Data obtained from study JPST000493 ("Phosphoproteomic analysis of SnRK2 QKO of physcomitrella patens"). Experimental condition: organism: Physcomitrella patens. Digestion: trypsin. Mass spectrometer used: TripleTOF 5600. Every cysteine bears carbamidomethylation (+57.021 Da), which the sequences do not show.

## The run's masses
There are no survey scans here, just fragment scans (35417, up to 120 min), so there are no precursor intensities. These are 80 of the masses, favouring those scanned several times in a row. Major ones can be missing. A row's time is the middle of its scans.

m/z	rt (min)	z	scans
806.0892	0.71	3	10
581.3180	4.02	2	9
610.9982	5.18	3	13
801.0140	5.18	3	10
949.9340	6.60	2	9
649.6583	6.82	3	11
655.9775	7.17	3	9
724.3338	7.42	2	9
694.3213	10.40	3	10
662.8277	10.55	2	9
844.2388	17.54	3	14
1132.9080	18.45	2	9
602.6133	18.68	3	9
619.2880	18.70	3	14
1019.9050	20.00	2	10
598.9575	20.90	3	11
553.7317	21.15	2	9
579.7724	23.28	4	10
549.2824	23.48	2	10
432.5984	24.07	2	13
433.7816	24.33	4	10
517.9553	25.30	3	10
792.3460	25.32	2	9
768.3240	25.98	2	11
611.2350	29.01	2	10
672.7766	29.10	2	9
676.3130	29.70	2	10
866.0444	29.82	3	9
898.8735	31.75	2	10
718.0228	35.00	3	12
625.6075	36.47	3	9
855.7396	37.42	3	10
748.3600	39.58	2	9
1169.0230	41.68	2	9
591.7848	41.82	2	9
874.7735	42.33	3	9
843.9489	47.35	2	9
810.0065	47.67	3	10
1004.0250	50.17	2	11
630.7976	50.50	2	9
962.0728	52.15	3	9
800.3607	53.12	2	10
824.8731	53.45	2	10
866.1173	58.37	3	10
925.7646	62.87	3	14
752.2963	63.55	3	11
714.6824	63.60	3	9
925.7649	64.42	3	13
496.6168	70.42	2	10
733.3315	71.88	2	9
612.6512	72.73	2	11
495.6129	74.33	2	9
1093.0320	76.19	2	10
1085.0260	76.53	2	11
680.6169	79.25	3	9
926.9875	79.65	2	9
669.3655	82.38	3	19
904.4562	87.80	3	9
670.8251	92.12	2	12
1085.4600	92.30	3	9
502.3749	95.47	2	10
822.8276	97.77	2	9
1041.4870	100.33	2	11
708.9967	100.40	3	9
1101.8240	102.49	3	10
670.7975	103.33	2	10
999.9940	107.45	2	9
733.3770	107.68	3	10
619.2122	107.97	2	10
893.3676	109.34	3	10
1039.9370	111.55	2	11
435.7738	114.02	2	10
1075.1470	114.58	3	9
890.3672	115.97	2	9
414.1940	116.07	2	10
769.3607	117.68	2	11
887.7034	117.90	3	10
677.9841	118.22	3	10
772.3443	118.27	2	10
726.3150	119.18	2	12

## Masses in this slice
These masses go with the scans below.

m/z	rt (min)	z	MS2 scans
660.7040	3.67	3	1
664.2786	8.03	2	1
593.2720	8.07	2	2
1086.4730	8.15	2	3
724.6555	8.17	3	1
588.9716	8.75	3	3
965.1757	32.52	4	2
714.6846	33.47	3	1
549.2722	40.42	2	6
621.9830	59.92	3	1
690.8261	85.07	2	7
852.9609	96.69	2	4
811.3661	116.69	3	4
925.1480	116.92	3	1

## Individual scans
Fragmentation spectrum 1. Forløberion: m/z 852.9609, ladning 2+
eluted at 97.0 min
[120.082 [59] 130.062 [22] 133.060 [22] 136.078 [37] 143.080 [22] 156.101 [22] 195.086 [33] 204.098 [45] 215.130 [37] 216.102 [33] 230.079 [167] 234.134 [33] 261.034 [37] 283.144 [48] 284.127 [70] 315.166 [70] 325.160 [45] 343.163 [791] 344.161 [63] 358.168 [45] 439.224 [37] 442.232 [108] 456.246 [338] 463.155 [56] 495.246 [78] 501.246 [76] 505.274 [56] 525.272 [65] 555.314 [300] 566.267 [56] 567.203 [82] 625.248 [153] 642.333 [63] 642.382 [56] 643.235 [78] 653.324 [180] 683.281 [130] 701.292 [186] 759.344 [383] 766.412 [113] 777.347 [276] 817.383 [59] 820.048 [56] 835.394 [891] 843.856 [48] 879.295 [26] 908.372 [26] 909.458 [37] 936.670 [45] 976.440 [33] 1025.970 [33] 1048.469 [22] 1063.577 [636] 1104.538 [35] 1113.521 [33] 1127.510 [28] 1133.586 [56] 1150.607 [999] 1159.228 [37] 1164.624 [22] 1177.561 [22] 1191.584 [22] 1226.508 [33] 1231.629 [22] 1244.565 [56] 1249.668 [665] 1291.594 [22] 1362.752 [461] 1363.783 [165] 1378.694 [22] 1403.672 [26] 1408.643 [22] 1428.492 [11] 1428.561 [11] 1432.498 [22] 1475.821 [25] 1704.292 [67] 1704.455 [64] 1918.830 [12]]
Leading candidate: NDIIVSPSILSANFSK 0.99
Fragment ions: 120.08 imm(F); 230.08 b2; 315.17 a3; 343.16 b3; 439.22 b4-NH3; 456.25 b4; 495.25 y4; 555.31 b5; 642.33 b6; 653.32 y6; 766.41 y7; 1063.58 y10; 1133.59 y11-NH3; 1150.61 y11; 1249.67 y12; 1362.75 y13; 1475.82 y14

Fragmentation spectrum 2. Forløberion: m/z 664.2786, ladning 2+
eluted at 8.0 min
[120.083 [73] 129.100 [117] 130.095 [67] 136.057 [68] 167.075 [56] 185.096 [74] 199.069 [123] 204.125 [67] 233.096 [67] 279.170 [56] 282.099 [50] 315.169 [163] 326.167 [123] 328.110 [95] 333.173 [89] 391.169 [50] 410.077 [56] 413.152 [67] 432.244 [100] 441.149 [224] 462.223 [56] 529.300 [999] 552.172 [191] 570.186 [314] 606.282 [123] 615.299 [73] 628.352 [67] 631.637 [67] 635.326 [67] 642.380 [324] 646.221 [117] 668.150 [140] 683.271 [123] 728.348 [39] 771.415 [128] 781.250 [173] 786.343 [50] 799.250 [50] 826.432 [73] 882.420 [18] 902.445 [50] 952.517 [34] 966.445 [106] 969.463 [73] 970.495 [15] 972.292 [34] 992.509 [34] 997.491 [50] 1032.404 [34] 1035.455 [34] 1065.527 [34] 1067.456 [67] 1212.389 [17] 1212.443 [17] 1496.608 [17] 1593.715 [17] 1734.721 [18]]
Leading candidate: EMS[Phospho]EELPVEGK 0.99
Fragment ions: 129.10 y1-H2O; 233.10 a2; 315.17 y3-H2O; 326.17 internal-PVE; 333.17 y3; 410.08 b3-H2O; 432.24 y4; 529.30 y5; 642.38 y6; 668.15 b5-H2O; 771.42 y7; 781.25 b6-H2O; 799.25 b6; 969.46 y9-H3PO4; 1067.46 y9

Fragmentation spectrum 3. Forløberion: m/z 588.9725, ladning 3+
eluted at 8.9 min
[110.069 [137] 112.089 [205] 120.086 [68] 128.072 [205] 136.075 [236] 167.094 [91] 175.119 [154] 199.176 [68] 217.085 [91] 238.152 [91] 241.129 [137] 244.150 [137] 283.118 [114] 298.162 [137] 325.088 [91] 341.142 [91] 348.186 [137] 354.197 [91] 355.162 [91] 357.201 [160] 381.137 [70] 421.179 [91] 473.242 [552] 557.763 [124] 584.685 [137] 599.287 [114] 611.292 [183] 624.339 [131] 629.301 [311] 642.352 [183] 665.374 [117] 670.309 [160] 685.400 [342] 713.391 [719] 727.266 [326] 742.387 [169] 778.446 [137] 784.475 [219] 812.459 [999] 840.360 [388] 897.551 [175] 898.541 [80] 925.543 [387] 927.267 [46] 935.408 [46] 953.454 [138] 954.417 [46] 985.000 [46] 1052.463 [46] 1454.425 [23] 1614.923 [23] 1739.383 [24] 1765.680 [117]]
Leading candidate: TRPVTSAVLLSS[Phospho]PNSR 0.80; or TRPVTSAVLLS[Phospho]SPNSR 0.10
Positional isomers that this scan does not fully resolve.
Fragment ions (first sequence): 175.12 y1; 241.13 b2-NH3; 357.20 b7^2+; 473.24 y4; 624.34 b6-H2O; 629.30 y6-H3PO4; 642.35 b6; 685.40 a7; 713.39 b7; 727.27 y6; 742.39 y7-H3PO4; 812.46 b8; 840.36 y7; 897.55 a9; 925.54 b9; 953.45 y8

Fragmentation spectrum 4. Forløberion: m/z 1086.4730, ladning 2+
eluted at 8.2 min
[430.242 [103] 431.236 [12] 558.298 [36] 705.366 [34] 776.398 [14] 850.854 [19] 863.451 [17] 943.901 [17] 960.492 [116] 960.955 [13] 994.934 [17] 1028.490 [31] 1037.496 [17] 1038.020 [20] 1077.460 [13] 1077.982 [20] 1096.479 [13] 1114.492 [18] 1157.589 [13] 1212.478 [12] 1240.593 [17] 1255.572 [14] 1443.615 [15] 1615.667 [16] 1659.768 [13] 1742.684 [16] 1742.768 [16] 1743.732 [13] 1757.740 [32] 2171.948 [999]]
Leading candidate: IATEGPCSTS[Phospho]QPSAFQPSAR 0.80; or IATEGPCS[Phospho]TSQPSAFQPSAR 0.10; or IATEGPCST[Phospho]SQPSAFQPSAR 0.10
Positional isomers that this scan does not fully resolve.
Fragment ions (first sequence): 430.24 y4; 558.30 y5; 705.37 y6; 776.40 y7; 850.85 y15^2+; 863.45 y8; 943.90 y17^2+; 960.49 y9; 1037.50 prec-H3PO4^2+; 1077.46 prec-H2O^2+; 1077.98 prec-NH3^2+; 1114.49 b11-H3PO4; 1157.59 y11-H3PO4; 1212.48 b11; 1255.57 y11; 1443.62 y13; 1659.77 y16-H3PO4; 1742.68 b16; 1757.74 y16; 2171.95 prec

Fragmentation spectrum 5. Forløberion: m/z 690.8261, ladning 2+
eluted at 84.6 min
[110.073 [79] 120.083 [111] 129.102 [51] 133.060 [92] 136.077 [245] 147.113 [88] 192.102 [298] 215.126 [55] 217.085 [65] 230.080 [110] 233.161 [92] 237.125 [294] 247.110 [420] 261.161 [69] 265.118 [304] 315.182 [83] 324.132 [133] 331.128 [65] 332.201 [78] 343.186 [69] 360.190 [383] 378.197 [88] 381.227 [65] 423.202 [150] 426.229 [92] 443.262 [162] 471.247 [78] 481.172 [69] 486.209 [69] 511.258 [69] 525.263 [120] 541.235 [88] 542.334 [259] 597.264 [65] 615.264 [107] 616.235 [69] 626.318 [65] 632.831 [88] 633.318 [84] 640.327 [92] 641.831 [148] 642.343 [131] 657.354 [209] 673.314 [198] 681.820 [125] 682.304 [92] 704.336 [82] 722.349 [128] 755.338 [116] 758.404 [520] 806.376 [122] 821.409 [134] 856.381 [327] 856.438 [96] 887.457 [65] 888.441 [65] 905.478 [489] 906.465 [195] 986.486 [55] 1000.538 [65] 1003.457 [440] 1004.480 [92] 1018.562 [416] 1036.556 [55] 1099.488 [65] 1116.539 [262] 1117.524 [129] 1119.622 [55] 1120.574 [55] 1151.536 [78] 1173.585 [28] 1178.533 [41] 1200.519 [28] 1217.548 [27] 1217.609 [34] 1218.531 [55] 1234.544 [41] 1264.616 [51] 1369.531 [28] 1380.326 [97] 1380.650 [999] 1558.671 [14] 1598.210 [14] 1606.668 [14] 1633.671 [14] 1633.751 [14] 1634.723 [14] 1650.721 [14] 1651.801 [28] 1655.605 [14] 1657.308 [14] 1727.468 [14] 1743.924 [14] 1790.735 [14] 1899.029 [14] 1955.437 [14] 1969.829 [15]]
Leading candidate: YTLFTDVS[Phospho]NLK 0.99
Fragment ions: 120.08 imm(F); 129.10 y1-H2O; 136.08 imm(Y); 147.11 y1; 237.13 a2; 247.11 b2-H2O; 261.16 internal-LF; 265.12 b2; 360.19 b3-H2O; 378.20 b3; 443.26 y4-H3PO4; 525.26 b4; 541.24 y4; 542.33 y5-H3PO4; 626.32 b5; 641.83 prec-H3PO4^2+; 657.35 y6-H3PO4; 681.82 prec-H2O^2+; 682.30 prec-NH3^2+; 755.34 y6; 758.40 y7-H3PO4; 856.38 y7; 905.48 y8-H3PO4; 1003.46 y8; 1018.56 y9-H3PO4; 1099.49 y9-NH3; 1116.54 y9; 1119.62 y10-H3PO4; 1234.54 b10; 1380.65 prec

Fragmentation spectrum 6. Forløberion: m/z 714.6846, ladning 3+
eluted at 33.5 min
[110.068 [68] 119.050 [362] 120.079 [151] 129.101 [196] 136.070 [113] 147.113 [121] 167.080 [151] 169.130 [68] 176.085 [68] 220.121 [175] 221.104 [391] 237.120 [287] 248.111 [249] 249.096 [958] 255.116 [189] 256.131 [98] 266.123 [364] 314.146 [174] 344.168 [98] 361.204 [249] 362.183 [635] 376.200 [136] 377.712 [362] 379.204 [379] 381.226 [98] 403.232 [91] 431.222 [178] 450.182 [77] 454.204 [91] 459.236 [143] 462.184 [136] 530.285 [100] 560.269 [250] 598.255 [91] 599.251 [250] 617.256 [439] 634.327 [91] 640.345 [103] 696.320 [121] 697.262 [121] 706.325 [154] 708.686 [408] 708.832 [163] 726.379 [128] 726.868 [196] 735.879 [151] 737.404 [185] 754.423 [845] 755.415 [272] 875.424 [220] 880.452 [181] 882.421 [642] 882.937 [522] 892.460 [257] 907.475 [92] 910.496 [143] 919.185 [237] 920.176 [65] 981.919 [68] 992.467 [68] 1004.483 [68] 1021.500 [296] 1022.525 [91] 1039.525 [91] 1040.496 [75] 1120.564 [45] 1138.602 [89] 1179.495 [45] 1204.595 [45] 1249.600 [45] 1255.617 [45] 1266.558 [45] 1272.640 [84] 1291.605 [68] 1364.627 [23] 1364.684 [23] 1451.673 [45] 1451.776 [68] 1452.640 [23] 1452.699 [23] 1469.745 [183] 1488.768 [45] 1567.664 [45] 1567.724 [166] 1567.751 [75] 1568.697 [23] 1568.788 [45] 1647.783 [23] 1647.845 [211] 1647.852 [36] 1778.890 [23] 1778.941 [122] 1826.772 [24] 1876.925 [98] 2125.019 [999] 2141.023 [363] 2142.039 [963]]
Leading candidate: QHLPVPSFVESS[Phospho]PPRQEK 0.55; or QHLPVPS[Phospho]FVESSPPRQEK 0.20; or QHLPVPSFVES[Phospho]SPPRQEK 0.10
Positional isomers that this scan does not fully resolve.
Fragment ions (first sequence): 120.08 imm(F); 129.10 y1-H2O; 147.11 y1; 248.11 b2-H2O; 249.10 b2-NH3; 266.12 b2; 361.20 b3-H2O; 362.18 b3-NH3; 377.71 y6^2+; 379.20 b3; 459.24 b4-NH3; 560.27 internal-PSFVE; 640.35 y5-NH3; 708.69 prec-H2O^3+; 737.40 y6-NH3; 754.42 y6; 882.42 y15^2+; 1039.53 y9-H3PO4; 1138.60 y10-H3PO4; 1204.60 b11-NH3; 1452.64 y12-H2O; 1469.75 y13-H3PO4; 1567.72 y13; 1568.79 y14-H3PO4; 1778.94 y16-H3PO4; 1876.93 y16; 2142.04 prec

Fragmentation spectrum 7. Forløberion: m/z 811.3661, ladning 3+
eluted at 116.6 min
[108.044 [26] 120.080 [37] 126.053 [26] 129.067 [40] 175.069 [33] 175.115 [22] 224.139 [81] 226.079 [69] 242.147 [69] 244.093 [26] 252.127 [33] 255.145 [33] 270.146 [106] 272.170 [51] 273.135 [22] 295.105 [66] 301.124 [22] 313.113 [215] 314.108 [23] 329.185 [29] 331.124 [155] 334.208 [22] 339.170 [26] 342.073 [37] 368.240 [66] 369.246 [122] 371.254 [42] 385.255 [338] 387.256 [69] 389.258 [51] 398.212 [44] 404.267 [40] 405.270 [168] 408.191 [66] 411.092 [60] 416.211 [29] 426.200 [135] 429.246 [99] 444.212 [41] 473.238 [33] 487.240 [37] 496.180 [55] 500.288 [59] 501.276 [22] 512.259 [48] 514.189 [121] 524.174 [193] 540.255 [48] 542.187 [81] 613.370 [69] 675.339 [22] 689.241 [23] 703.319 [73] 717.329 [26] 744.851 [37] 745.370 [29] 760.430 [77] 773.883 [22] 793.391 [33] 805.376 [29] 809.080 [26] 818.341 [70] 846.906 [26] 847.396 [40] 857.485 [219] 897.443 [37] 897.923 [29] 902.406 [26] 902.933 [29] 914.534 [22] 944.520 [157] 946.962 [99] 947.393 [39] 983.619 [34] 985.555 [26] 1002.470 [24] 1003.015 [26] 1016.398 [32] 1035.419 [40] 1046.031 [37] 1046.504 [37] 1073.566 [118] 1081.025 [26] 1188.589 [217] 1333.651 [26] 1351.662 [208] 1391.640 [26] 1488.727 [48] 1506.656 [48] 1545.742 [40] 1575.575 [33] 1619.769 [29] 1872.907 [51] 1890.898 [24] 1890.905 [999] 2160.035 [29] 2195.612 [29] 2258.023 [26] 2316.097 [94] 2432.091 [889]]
Leading candidate: SSS[Phospho]SIPTFGHYDESPFLDLPR 0.65; or SS[Phospho]SSIPTFGHYDESPFLDLPR 0.20; or S[Phospho]SSSIPTFGHYDESPFLDLPR 0.10
Positional isomers that this scan does not fully resolve.
Fragment ions (first sequence): 120.08 imm(F); 175.07 b2; 244.09 b3-H3PO4; 255.15 y2-NH3; 272.17 y2; 331.12 b4-H3PO4; 342.07 b3; 385.26 y3; 411.09 b4-H2O; 429.25 y7^2+; 444.21 b5-H3PO4; 473.24 internal-PFLD; 500.29 y4; 514.19 a5; 524.17 b5-H2O; 540.26 internal-PTFGH; 542.19 b5; 613.37 y5; 703.32 internal-PTFGHY; 744.85 y12^2+; 760.43 y6; 805.38 prec-H2O^3+; 846.91 y14^2+; 857.49 y7; 897.44 y15^2+; 944.52 y8; 1046.03 y18^2+; 1073.57 y9; 1188.59 y10; 1333.65 y11-H2O; 1351.66 y11; 1488.73 y12; 1545.74 y13; 1575.58 b14; 1872.91 y16-H2O; 1890.91 y16; 2160.04 b20-H3PO4; 2258.02 y19; 2432.09 prec

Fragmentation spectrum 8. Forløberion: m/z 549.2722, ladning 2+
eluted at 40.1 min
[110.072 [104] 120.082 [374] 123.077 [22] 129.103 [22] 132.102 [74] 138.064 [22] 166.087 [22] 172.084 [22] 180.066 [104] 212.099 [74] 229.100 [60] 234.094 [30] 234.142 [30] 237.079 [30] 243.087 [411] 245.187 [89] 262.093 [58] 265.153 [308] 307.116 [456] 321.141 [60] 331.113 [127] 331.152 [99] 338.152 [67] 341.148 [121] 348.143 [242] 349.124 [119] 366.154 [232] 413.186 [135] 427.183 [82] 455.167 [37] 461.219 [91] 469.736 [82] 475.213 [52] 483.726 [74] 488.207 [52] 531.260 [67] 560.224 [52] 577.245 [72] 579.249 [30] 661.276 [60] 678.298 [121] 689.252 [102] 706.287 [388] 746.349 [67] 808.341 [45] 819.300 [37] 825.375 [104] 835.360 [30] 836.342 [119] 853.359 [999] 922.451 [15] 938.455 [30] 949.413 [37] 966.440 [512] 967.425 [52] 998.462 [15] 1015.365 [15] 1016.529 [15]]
Leading candidate: NNHPNEFLL 0.98
Fragment ions: 110.07 imm(H); 120.08 imm(F); 132.10 y1; 245.19 y2; 338.15 a3; 341.15 internal-PNE; 348.14 b3-H2O; 349.12 b3-NH3; 366.15 b3; 427.18 b7^2+; 475.21 b8-NH3^2+; 483.73 b8^2+; 560.22 b5-NH3; 577.25 b5; 678.30 a6; 689.25 b6-NH3; 706.29 b6; 835.36 b7-H2O; 836.34 b7-NH3; 853.36 b7; 949.41 b8-NH3; 966.44 b8

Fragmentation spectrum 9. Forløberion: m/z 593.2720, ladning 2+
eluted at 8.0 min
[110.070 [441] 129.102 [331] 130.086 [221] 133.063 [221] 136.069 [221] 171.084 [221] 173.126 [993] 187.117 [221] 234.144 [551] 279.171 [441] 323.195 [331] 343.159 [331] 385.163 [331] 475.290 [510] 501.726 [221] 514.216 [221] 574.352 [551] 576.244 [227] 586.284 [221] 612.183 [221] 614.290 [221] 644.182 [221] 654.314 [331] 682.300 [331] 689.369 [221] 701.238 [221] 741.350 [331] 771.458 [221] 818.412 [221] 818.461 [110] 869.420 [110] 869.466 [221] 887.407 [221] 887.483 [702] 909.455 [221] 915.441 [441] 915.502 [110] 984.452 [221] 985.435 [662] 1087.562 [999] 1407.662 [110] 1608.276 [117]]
Leading candidate: SLS[Phospho]EDVQLSK 0.75; or S[Phospho]LSEDVQLSK 0.25
Positional isomers that this scan does not fully resolve.
Fragment ions (first sequence): 129.10 y1-H2O; 130.09 y1-NH3; 173.13 a2; 234.14 y2; 279.17 y5-NH3^2+; 343.16 internal-DVQ; 475.29 y4; 514.22 b5-H3PO4; 574.35 y5; 612.18 b5; 689.37 y6; 741.35 b7-H3PO4; 818.41 y7; 985.44 y8

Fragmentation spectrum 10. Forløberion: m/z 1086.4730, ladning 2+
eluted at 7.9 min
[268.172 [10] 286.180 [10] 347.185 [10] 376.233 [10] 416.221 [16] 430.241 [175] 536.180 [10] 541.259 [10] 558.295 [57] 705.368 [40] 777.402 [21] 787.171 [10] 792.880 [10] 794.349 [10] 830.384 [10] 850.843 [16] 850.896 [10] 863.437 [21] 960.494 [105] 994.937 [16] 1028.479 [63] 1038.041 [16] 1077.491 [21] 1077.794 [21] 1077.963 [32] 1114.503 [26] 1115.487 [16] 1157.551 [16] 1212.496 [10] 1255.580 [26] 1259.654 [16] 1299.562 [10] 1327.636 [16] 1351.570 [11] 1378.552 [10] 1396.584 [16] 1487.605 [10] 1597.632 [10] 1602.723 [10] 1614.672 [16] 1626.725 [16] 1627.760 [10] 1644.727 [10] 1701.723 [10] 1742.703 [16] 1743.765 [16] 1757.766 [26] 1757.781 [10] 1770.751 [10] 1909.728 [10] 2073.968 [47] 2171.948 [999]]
Leading candidate: IATEGPCSTS[Phospho]QPSAFQPSAR 0.70; or IATEGPCST[Phospho]SQPSAFQPSAR 0.10; or IATEGPCS[Phospho]TSQPSAFQPSAR 0.10
Positional isomers that this scan does not fully resolve.
Fragment ions (first sequence): 286.18 b3; 430.24 y4; 558.30 y5; 705.37 y6; 830.38 y16-H3PO4^2+; 850.84 y15^2+; 863.44 y8; 960.49 y9; 1077.49 prec-H2O^2+; 1077.96 prec-NH3^2+; 1114.50 b11-H3PO4; 1157.55 y11-H3PO4; 1378.55 b13-H2O; 1597.63 b15-NH3; 1602.72 y15-H3PO4; 1614.67 b15; 1644.73 b16-H3PO4; 1742.70 b16; 1757.77 y16; 2171.95 prec

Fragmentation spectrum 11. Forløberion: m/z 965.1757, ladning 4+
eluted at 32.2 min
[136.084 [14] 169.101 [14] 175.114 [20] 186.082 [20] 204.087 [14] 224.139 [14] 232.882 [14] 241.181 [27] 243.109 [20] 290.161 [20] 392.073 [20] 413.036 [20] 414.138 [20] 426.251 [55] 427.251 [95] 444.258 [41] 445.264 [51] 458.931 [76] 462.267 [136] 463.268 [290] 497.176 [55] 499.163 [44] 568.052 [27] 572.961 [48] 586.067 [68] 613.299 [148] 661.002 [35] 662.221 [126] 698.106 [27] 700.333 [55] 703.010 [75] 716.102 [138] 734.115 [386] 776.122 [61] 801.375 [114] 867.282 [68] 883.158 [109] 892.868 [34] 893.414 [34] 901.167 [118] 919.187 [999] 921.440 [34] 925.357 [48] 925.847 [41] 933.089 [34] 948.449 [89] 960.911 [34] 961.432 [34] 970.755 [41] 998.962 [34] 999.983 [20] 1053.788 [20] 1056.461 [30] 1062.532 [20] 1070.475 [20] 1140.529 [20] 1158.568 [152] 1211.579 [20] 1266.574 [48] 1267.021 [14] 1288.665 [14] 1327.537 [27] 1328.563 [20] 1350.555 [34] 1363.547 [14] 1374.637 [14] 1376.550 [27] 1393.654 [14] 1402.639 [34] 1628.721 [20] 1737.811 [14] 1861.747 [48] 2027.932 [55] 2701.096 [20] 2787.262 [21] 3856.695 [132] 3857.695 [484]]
Leading candidate: [Acetyl]-M[Oxidation]DHGYPANQGPTPAHNDIHTQDDEPLFTSPPEDR 0.90
Fragment ions: 414.14 a3; 499.16 b4; 613.30 y5; 662.22 b5; 700.33 y6; 801.38 y7; 948.45 y8; 960.91 prec-NH3^4+; 970.76 b26^3+; 998.96 y17^2+; 1056.46 b19^2+; 1158.57 y10; 1327.54 b12; 1350.56 b24^2+; 1393.65 y25^2+; 1402.64 y12; 1628.72 y14-NH3; 1861.75 b17; 3857.70 prec

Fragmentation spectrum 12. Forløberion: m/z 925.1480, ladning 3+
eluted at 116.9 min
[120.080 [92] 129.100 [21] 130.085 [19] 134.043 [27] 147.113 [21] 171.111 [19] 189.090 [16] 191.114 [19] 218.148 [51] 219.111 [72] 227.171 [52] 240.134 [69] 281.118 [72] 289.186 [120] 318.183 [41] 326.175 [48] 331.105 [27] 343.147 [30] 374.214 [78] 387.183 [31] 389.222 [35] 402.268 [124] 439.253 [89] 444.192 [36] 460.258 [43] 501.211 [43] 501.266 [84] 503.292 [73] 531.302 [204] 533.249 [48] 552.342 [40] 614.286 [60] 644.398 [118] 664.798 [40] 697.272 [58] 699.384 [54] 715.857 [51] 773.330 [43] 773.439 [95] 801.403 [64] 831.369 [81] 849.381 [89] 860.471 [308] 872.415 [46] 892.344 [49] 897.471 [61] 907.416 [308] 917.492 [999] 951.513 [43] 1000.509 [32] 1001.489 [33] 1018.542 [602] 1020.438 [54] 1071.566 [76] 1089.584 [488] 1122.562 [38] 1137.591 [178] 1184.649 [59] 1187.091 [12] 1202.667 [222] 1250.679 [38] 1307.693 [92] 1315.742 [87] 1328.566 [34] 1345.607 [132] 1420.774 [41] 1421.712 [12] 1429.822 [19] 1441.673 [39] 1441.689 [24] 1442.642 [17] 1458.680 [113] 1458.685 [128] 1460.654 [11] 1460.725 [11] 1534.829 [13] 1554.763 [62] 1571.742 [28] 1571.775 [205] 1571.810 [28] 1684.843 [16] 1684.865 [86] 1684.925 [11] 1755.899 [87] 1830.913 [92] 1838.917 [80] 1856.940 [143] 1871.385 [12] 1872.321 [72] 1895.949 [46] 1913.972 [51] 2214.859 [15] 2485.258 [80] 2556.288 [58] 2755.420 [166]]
Leading candidate: LSCNSTDNKPDLIILATGSELEIAAK 0.99
Fragment ions: 130.09 y1-NH3; 147.11 y1; 218.15 y2; 289.19 y3; 343.15 b3-H2O; 402.27 y4; 439.25 internal-PDLI; 501.27 y10-NH3^2+; 552.34 internal-PDLII; 644.40 y6; 664.80 b12-NH3^2+; 773.44 y7; 860.47 y8; 892.34 b8; 917.49 y9; 1018.54 y10; 1020.44 b9; 1071.57 y11-H2O; 1089.58 y11; 1184.65 y12-H2O; 1202.67 y12; 1315.74 y13; 1328.57 b12-NH3; 1345.61 b12; 1441.67 b13-NH3; 1458.69 b13; 1554.76 b14-NH3; 1571.78 b14; 1684.87 b15; 1755.90 b16; 1838.92 b17-H2O; 1856.94 b17; 1895.95 b18-H2O; 1913.97 b18; 2485.26 b23; 2556.29 b24

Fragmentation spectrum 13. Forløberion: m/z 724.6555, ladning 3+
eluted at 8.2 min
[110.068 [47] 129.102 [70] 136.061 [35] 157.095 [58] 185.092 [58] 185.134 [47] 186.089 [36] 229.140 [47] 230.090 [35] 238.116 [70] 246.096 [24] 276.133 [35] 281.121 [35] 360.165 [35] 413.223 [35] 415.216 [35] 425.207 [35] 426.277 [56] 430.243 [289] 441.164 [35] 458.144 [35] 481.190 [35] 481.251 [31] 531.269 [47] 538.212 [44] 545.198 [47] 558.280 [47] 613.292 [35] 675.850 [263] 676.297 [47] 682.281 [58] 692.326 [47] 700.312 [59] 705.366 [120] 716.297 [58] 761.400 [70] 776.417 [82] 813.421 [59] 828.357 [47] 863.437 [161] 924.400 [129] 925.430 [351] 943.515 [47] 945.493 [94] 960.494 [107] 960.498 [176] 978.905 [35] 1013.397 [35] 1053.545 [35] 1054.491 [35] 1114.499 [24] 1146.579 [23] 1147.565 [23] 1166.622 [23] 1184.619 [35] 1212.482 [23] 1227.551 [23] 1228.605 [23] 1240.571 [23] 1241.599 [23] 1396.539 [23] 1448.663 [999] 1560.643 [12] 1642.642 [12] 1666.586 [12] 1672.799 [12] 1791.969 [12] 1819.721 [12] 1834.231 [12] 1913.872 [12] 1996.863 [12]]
Leading candidate: IATEGPCSTS[Phospho]QPSAFQPSAR 0.60; or IATEGPCS[Phospho]TSQPSAFQPSAR 0.15; or IATEGPCST[Phospho]SQPSAFQPSAR 0.10
Positional isomers that this scan does not fully resolve.
Fragment ions (first sequence): 413.22 y4-NH3; 415.22 b4; 430.24 y4; 705.37 y6; 776.42 y7; 863.44 y8; 960.49 y9; 1114.50 b11-H3PO4; 1212.48 b11; 1396.54 b13

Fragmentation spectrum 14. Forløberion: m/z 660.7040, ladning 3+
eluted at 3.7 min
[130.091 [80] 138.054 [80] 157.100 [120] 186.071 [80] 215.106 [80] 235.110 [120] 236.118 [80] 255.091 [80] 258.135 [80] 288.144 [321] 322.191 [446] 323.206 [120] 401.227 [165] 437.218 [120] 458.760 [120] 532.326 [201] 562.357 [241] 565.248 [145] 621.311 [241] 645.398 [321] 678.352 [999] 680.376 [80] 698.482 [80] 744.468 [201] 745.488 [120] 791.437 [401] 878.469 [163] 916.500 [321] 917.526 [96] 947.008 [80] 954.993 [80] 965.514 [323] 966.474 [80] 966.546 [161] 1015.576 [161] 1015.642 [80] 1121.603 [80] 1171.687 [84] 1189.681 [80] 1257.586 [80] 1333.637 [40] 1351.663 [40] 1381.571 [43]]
Leading candidate: HPALLLVDGVSSIGAIDFR 0.99
Fragment ions: 288.14 b3-H2O; 322.19 y2; 323.21 b6^2+; 401.23 b4-H2O; 437.22 y3; 458.76 b9^2+; 532.33 b5; 645.40 b6; 678.35 y6; 680.38 b14^2+; 744.47 b7; 791.44 y7; 878.47 y8; 965.51 y9; 1015.58 b10; 1121.60 y11; 1189.68 b12

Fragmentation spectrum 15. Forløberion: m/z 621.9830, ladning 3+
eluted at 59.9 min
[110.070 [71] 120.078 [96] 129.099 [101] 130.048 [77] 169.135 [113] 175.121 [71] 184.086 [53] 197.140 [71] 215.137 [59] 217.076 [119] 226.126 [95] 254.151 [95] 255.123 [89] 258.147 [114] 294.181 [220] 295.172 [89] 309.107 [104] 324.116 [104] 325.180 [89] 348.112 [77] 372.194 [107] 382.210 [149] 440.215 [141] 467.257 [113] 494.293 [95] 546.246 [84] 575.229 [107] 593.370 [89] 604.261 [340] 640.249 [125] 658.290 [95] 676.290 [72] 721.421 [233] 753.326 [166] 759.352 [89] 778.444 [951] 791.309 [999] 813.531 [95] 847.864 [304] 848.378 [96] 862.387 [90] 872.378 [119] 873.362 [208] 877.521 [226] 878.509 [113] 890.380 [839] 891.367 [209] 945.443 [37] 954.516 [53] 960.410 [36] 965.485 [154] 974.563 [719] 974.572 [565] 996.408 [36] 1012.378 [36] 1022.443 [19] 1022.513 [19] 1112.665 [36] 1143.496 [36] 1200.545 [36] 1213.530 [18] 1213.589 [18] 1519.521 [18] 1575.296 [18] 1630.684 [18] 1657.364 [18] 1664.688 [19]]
Leading candidate: DKDSETDVPVGGAVSLFK 0.99
Fragment ions: 120.08 imm(F); 254.15 internal-PVG; 258.15 internal-AVS; 294.18 y2; 382.21 internal-PVGGA; 494.29 y4; 575.23 b5; 593.37 y5; 676.29 b6; 721.42 y7; 778.44 y8; 791.31 b7; 872.38 b8-H2O; 873.36 b8-NH3; 877.52 y9; 890.38 b8; 974.56 y10; 1143.50 b11; 1200.55 b12

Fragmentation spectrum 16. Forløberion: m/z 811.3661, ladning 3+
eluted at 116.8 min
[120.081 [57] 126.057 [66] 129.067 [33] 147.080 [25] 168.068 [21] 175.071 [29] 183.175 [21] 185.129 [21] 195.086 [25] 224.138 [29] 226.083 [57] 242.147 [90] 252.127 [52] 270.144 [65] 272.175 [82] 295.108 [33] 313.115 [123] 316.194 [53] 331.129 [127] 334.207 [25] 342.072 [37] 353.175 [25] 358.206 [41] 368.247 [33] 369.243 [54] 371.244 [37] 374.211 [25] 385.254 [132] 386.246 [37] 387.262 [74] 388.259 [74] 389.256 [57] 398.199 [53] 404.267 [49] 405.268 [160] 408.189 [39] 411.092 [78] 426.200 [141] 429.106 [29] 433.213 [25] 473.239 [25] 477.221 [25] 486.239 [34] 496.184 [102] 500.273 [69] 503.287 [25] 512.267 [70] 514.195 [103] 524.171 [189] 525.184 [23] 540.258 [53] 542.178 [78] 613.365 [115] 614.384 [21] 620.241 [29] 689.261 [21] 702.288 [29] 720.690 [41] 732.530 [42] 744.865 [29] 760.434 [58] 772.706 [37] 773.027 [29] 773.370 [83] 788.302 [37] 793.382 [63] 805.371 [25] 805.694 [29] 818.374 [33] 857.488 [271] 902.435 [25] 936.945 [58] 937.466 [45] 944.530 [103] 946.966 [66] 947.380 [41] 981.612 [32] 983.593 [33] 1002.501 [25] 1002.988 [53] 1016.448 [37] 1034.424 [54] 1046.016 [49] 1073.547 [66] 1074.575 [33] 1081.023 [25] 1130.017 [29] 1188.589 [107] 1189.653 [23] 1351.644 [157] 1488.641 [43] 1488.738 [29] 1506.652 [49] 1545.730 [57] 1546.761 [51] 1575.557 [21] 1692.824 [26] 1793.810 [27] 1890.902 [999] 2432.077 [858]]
Leading candidate: SSS[Phospho]SIPTFGHYDESPFLDLPR 0.65; or SS[Phospho]SSIPTFGHYDESPFLDLPR 0.15; or S[Phospho]SSSIPTFGHYDESPFLDLPR 0.15
Positional isomers that this scan does not fully resolve.
Fragment ions (first sequence): 120.08 imm(F); 175.07 b2; 195.09 internal-GH; 272.18 y2; 331.13 b4-H3PO4; 342.07 b3; 385.25 y3; 411.09 b4-H2O; 429.11 b4; 473.24 internal-PFLD; 500.27 y4; 524.17 b5-H2O; 540.26 internal-PTFGH; 542.18 b5; 613.37 y5; 744.87 y12^2+; 760.43 y6; 773.37 y13^2+; 788.30 b14^2+; 805.37 prec-H2O^3+; 805.69 prec-NH3^3+; 857.49 y7; 936.95 y16-H2O^2+; 944.53 y8; 1002.50 y17^2+; 1046.02 y18^2+; 1073.55 y9; 1188.59 y10; 1351.64 y11; 1488.74 y12; 1545.73 y13; 1692.82 y14; 1890.90 y16; 2432.08 prec

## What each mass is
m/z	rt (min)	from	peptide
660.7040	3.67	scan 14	HPALLLVDGVSSIGAIDFR
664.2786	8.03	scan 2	EMS[Phospho]EELPVEGK
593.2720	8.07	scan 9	SLS[Phospho]EDVQLSK (site uncertain)
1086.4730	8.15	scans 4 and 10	IATEGPCSTS[Phospho]QPSAFQPSAR (site uncertain)
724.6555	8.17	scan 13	IATEGPCSTS[Phospho]QPSAFQPSAR (site uncertain)
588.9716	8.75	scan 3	TRPVTSAVLLSS[Phospho]PNSR (site uncertain)
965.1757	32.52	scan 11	[Acetyl]-M[Oxidation]DHGYPANQGPTPAHNDIHTQDDEPLFTSPPEDR
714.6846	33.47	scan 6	QHLPVPSFVESS[Phospho]PPRQEK (site uncertain)
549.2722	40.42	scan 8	NNHPNEFLL
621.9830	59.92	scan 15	DKDSETDVPVGGAVSLFK
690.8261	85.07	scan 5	YTLFTDVS[Phospho]NLK
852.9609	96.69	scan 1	NDIIVSPSILSANFSK
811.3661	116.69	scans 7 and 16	SSS[Phospho]SIPTFGHYDESPFLDLPR (site uncertain)
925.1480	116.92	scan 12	LSCNSTDNKPDLIILATGSELEIAAK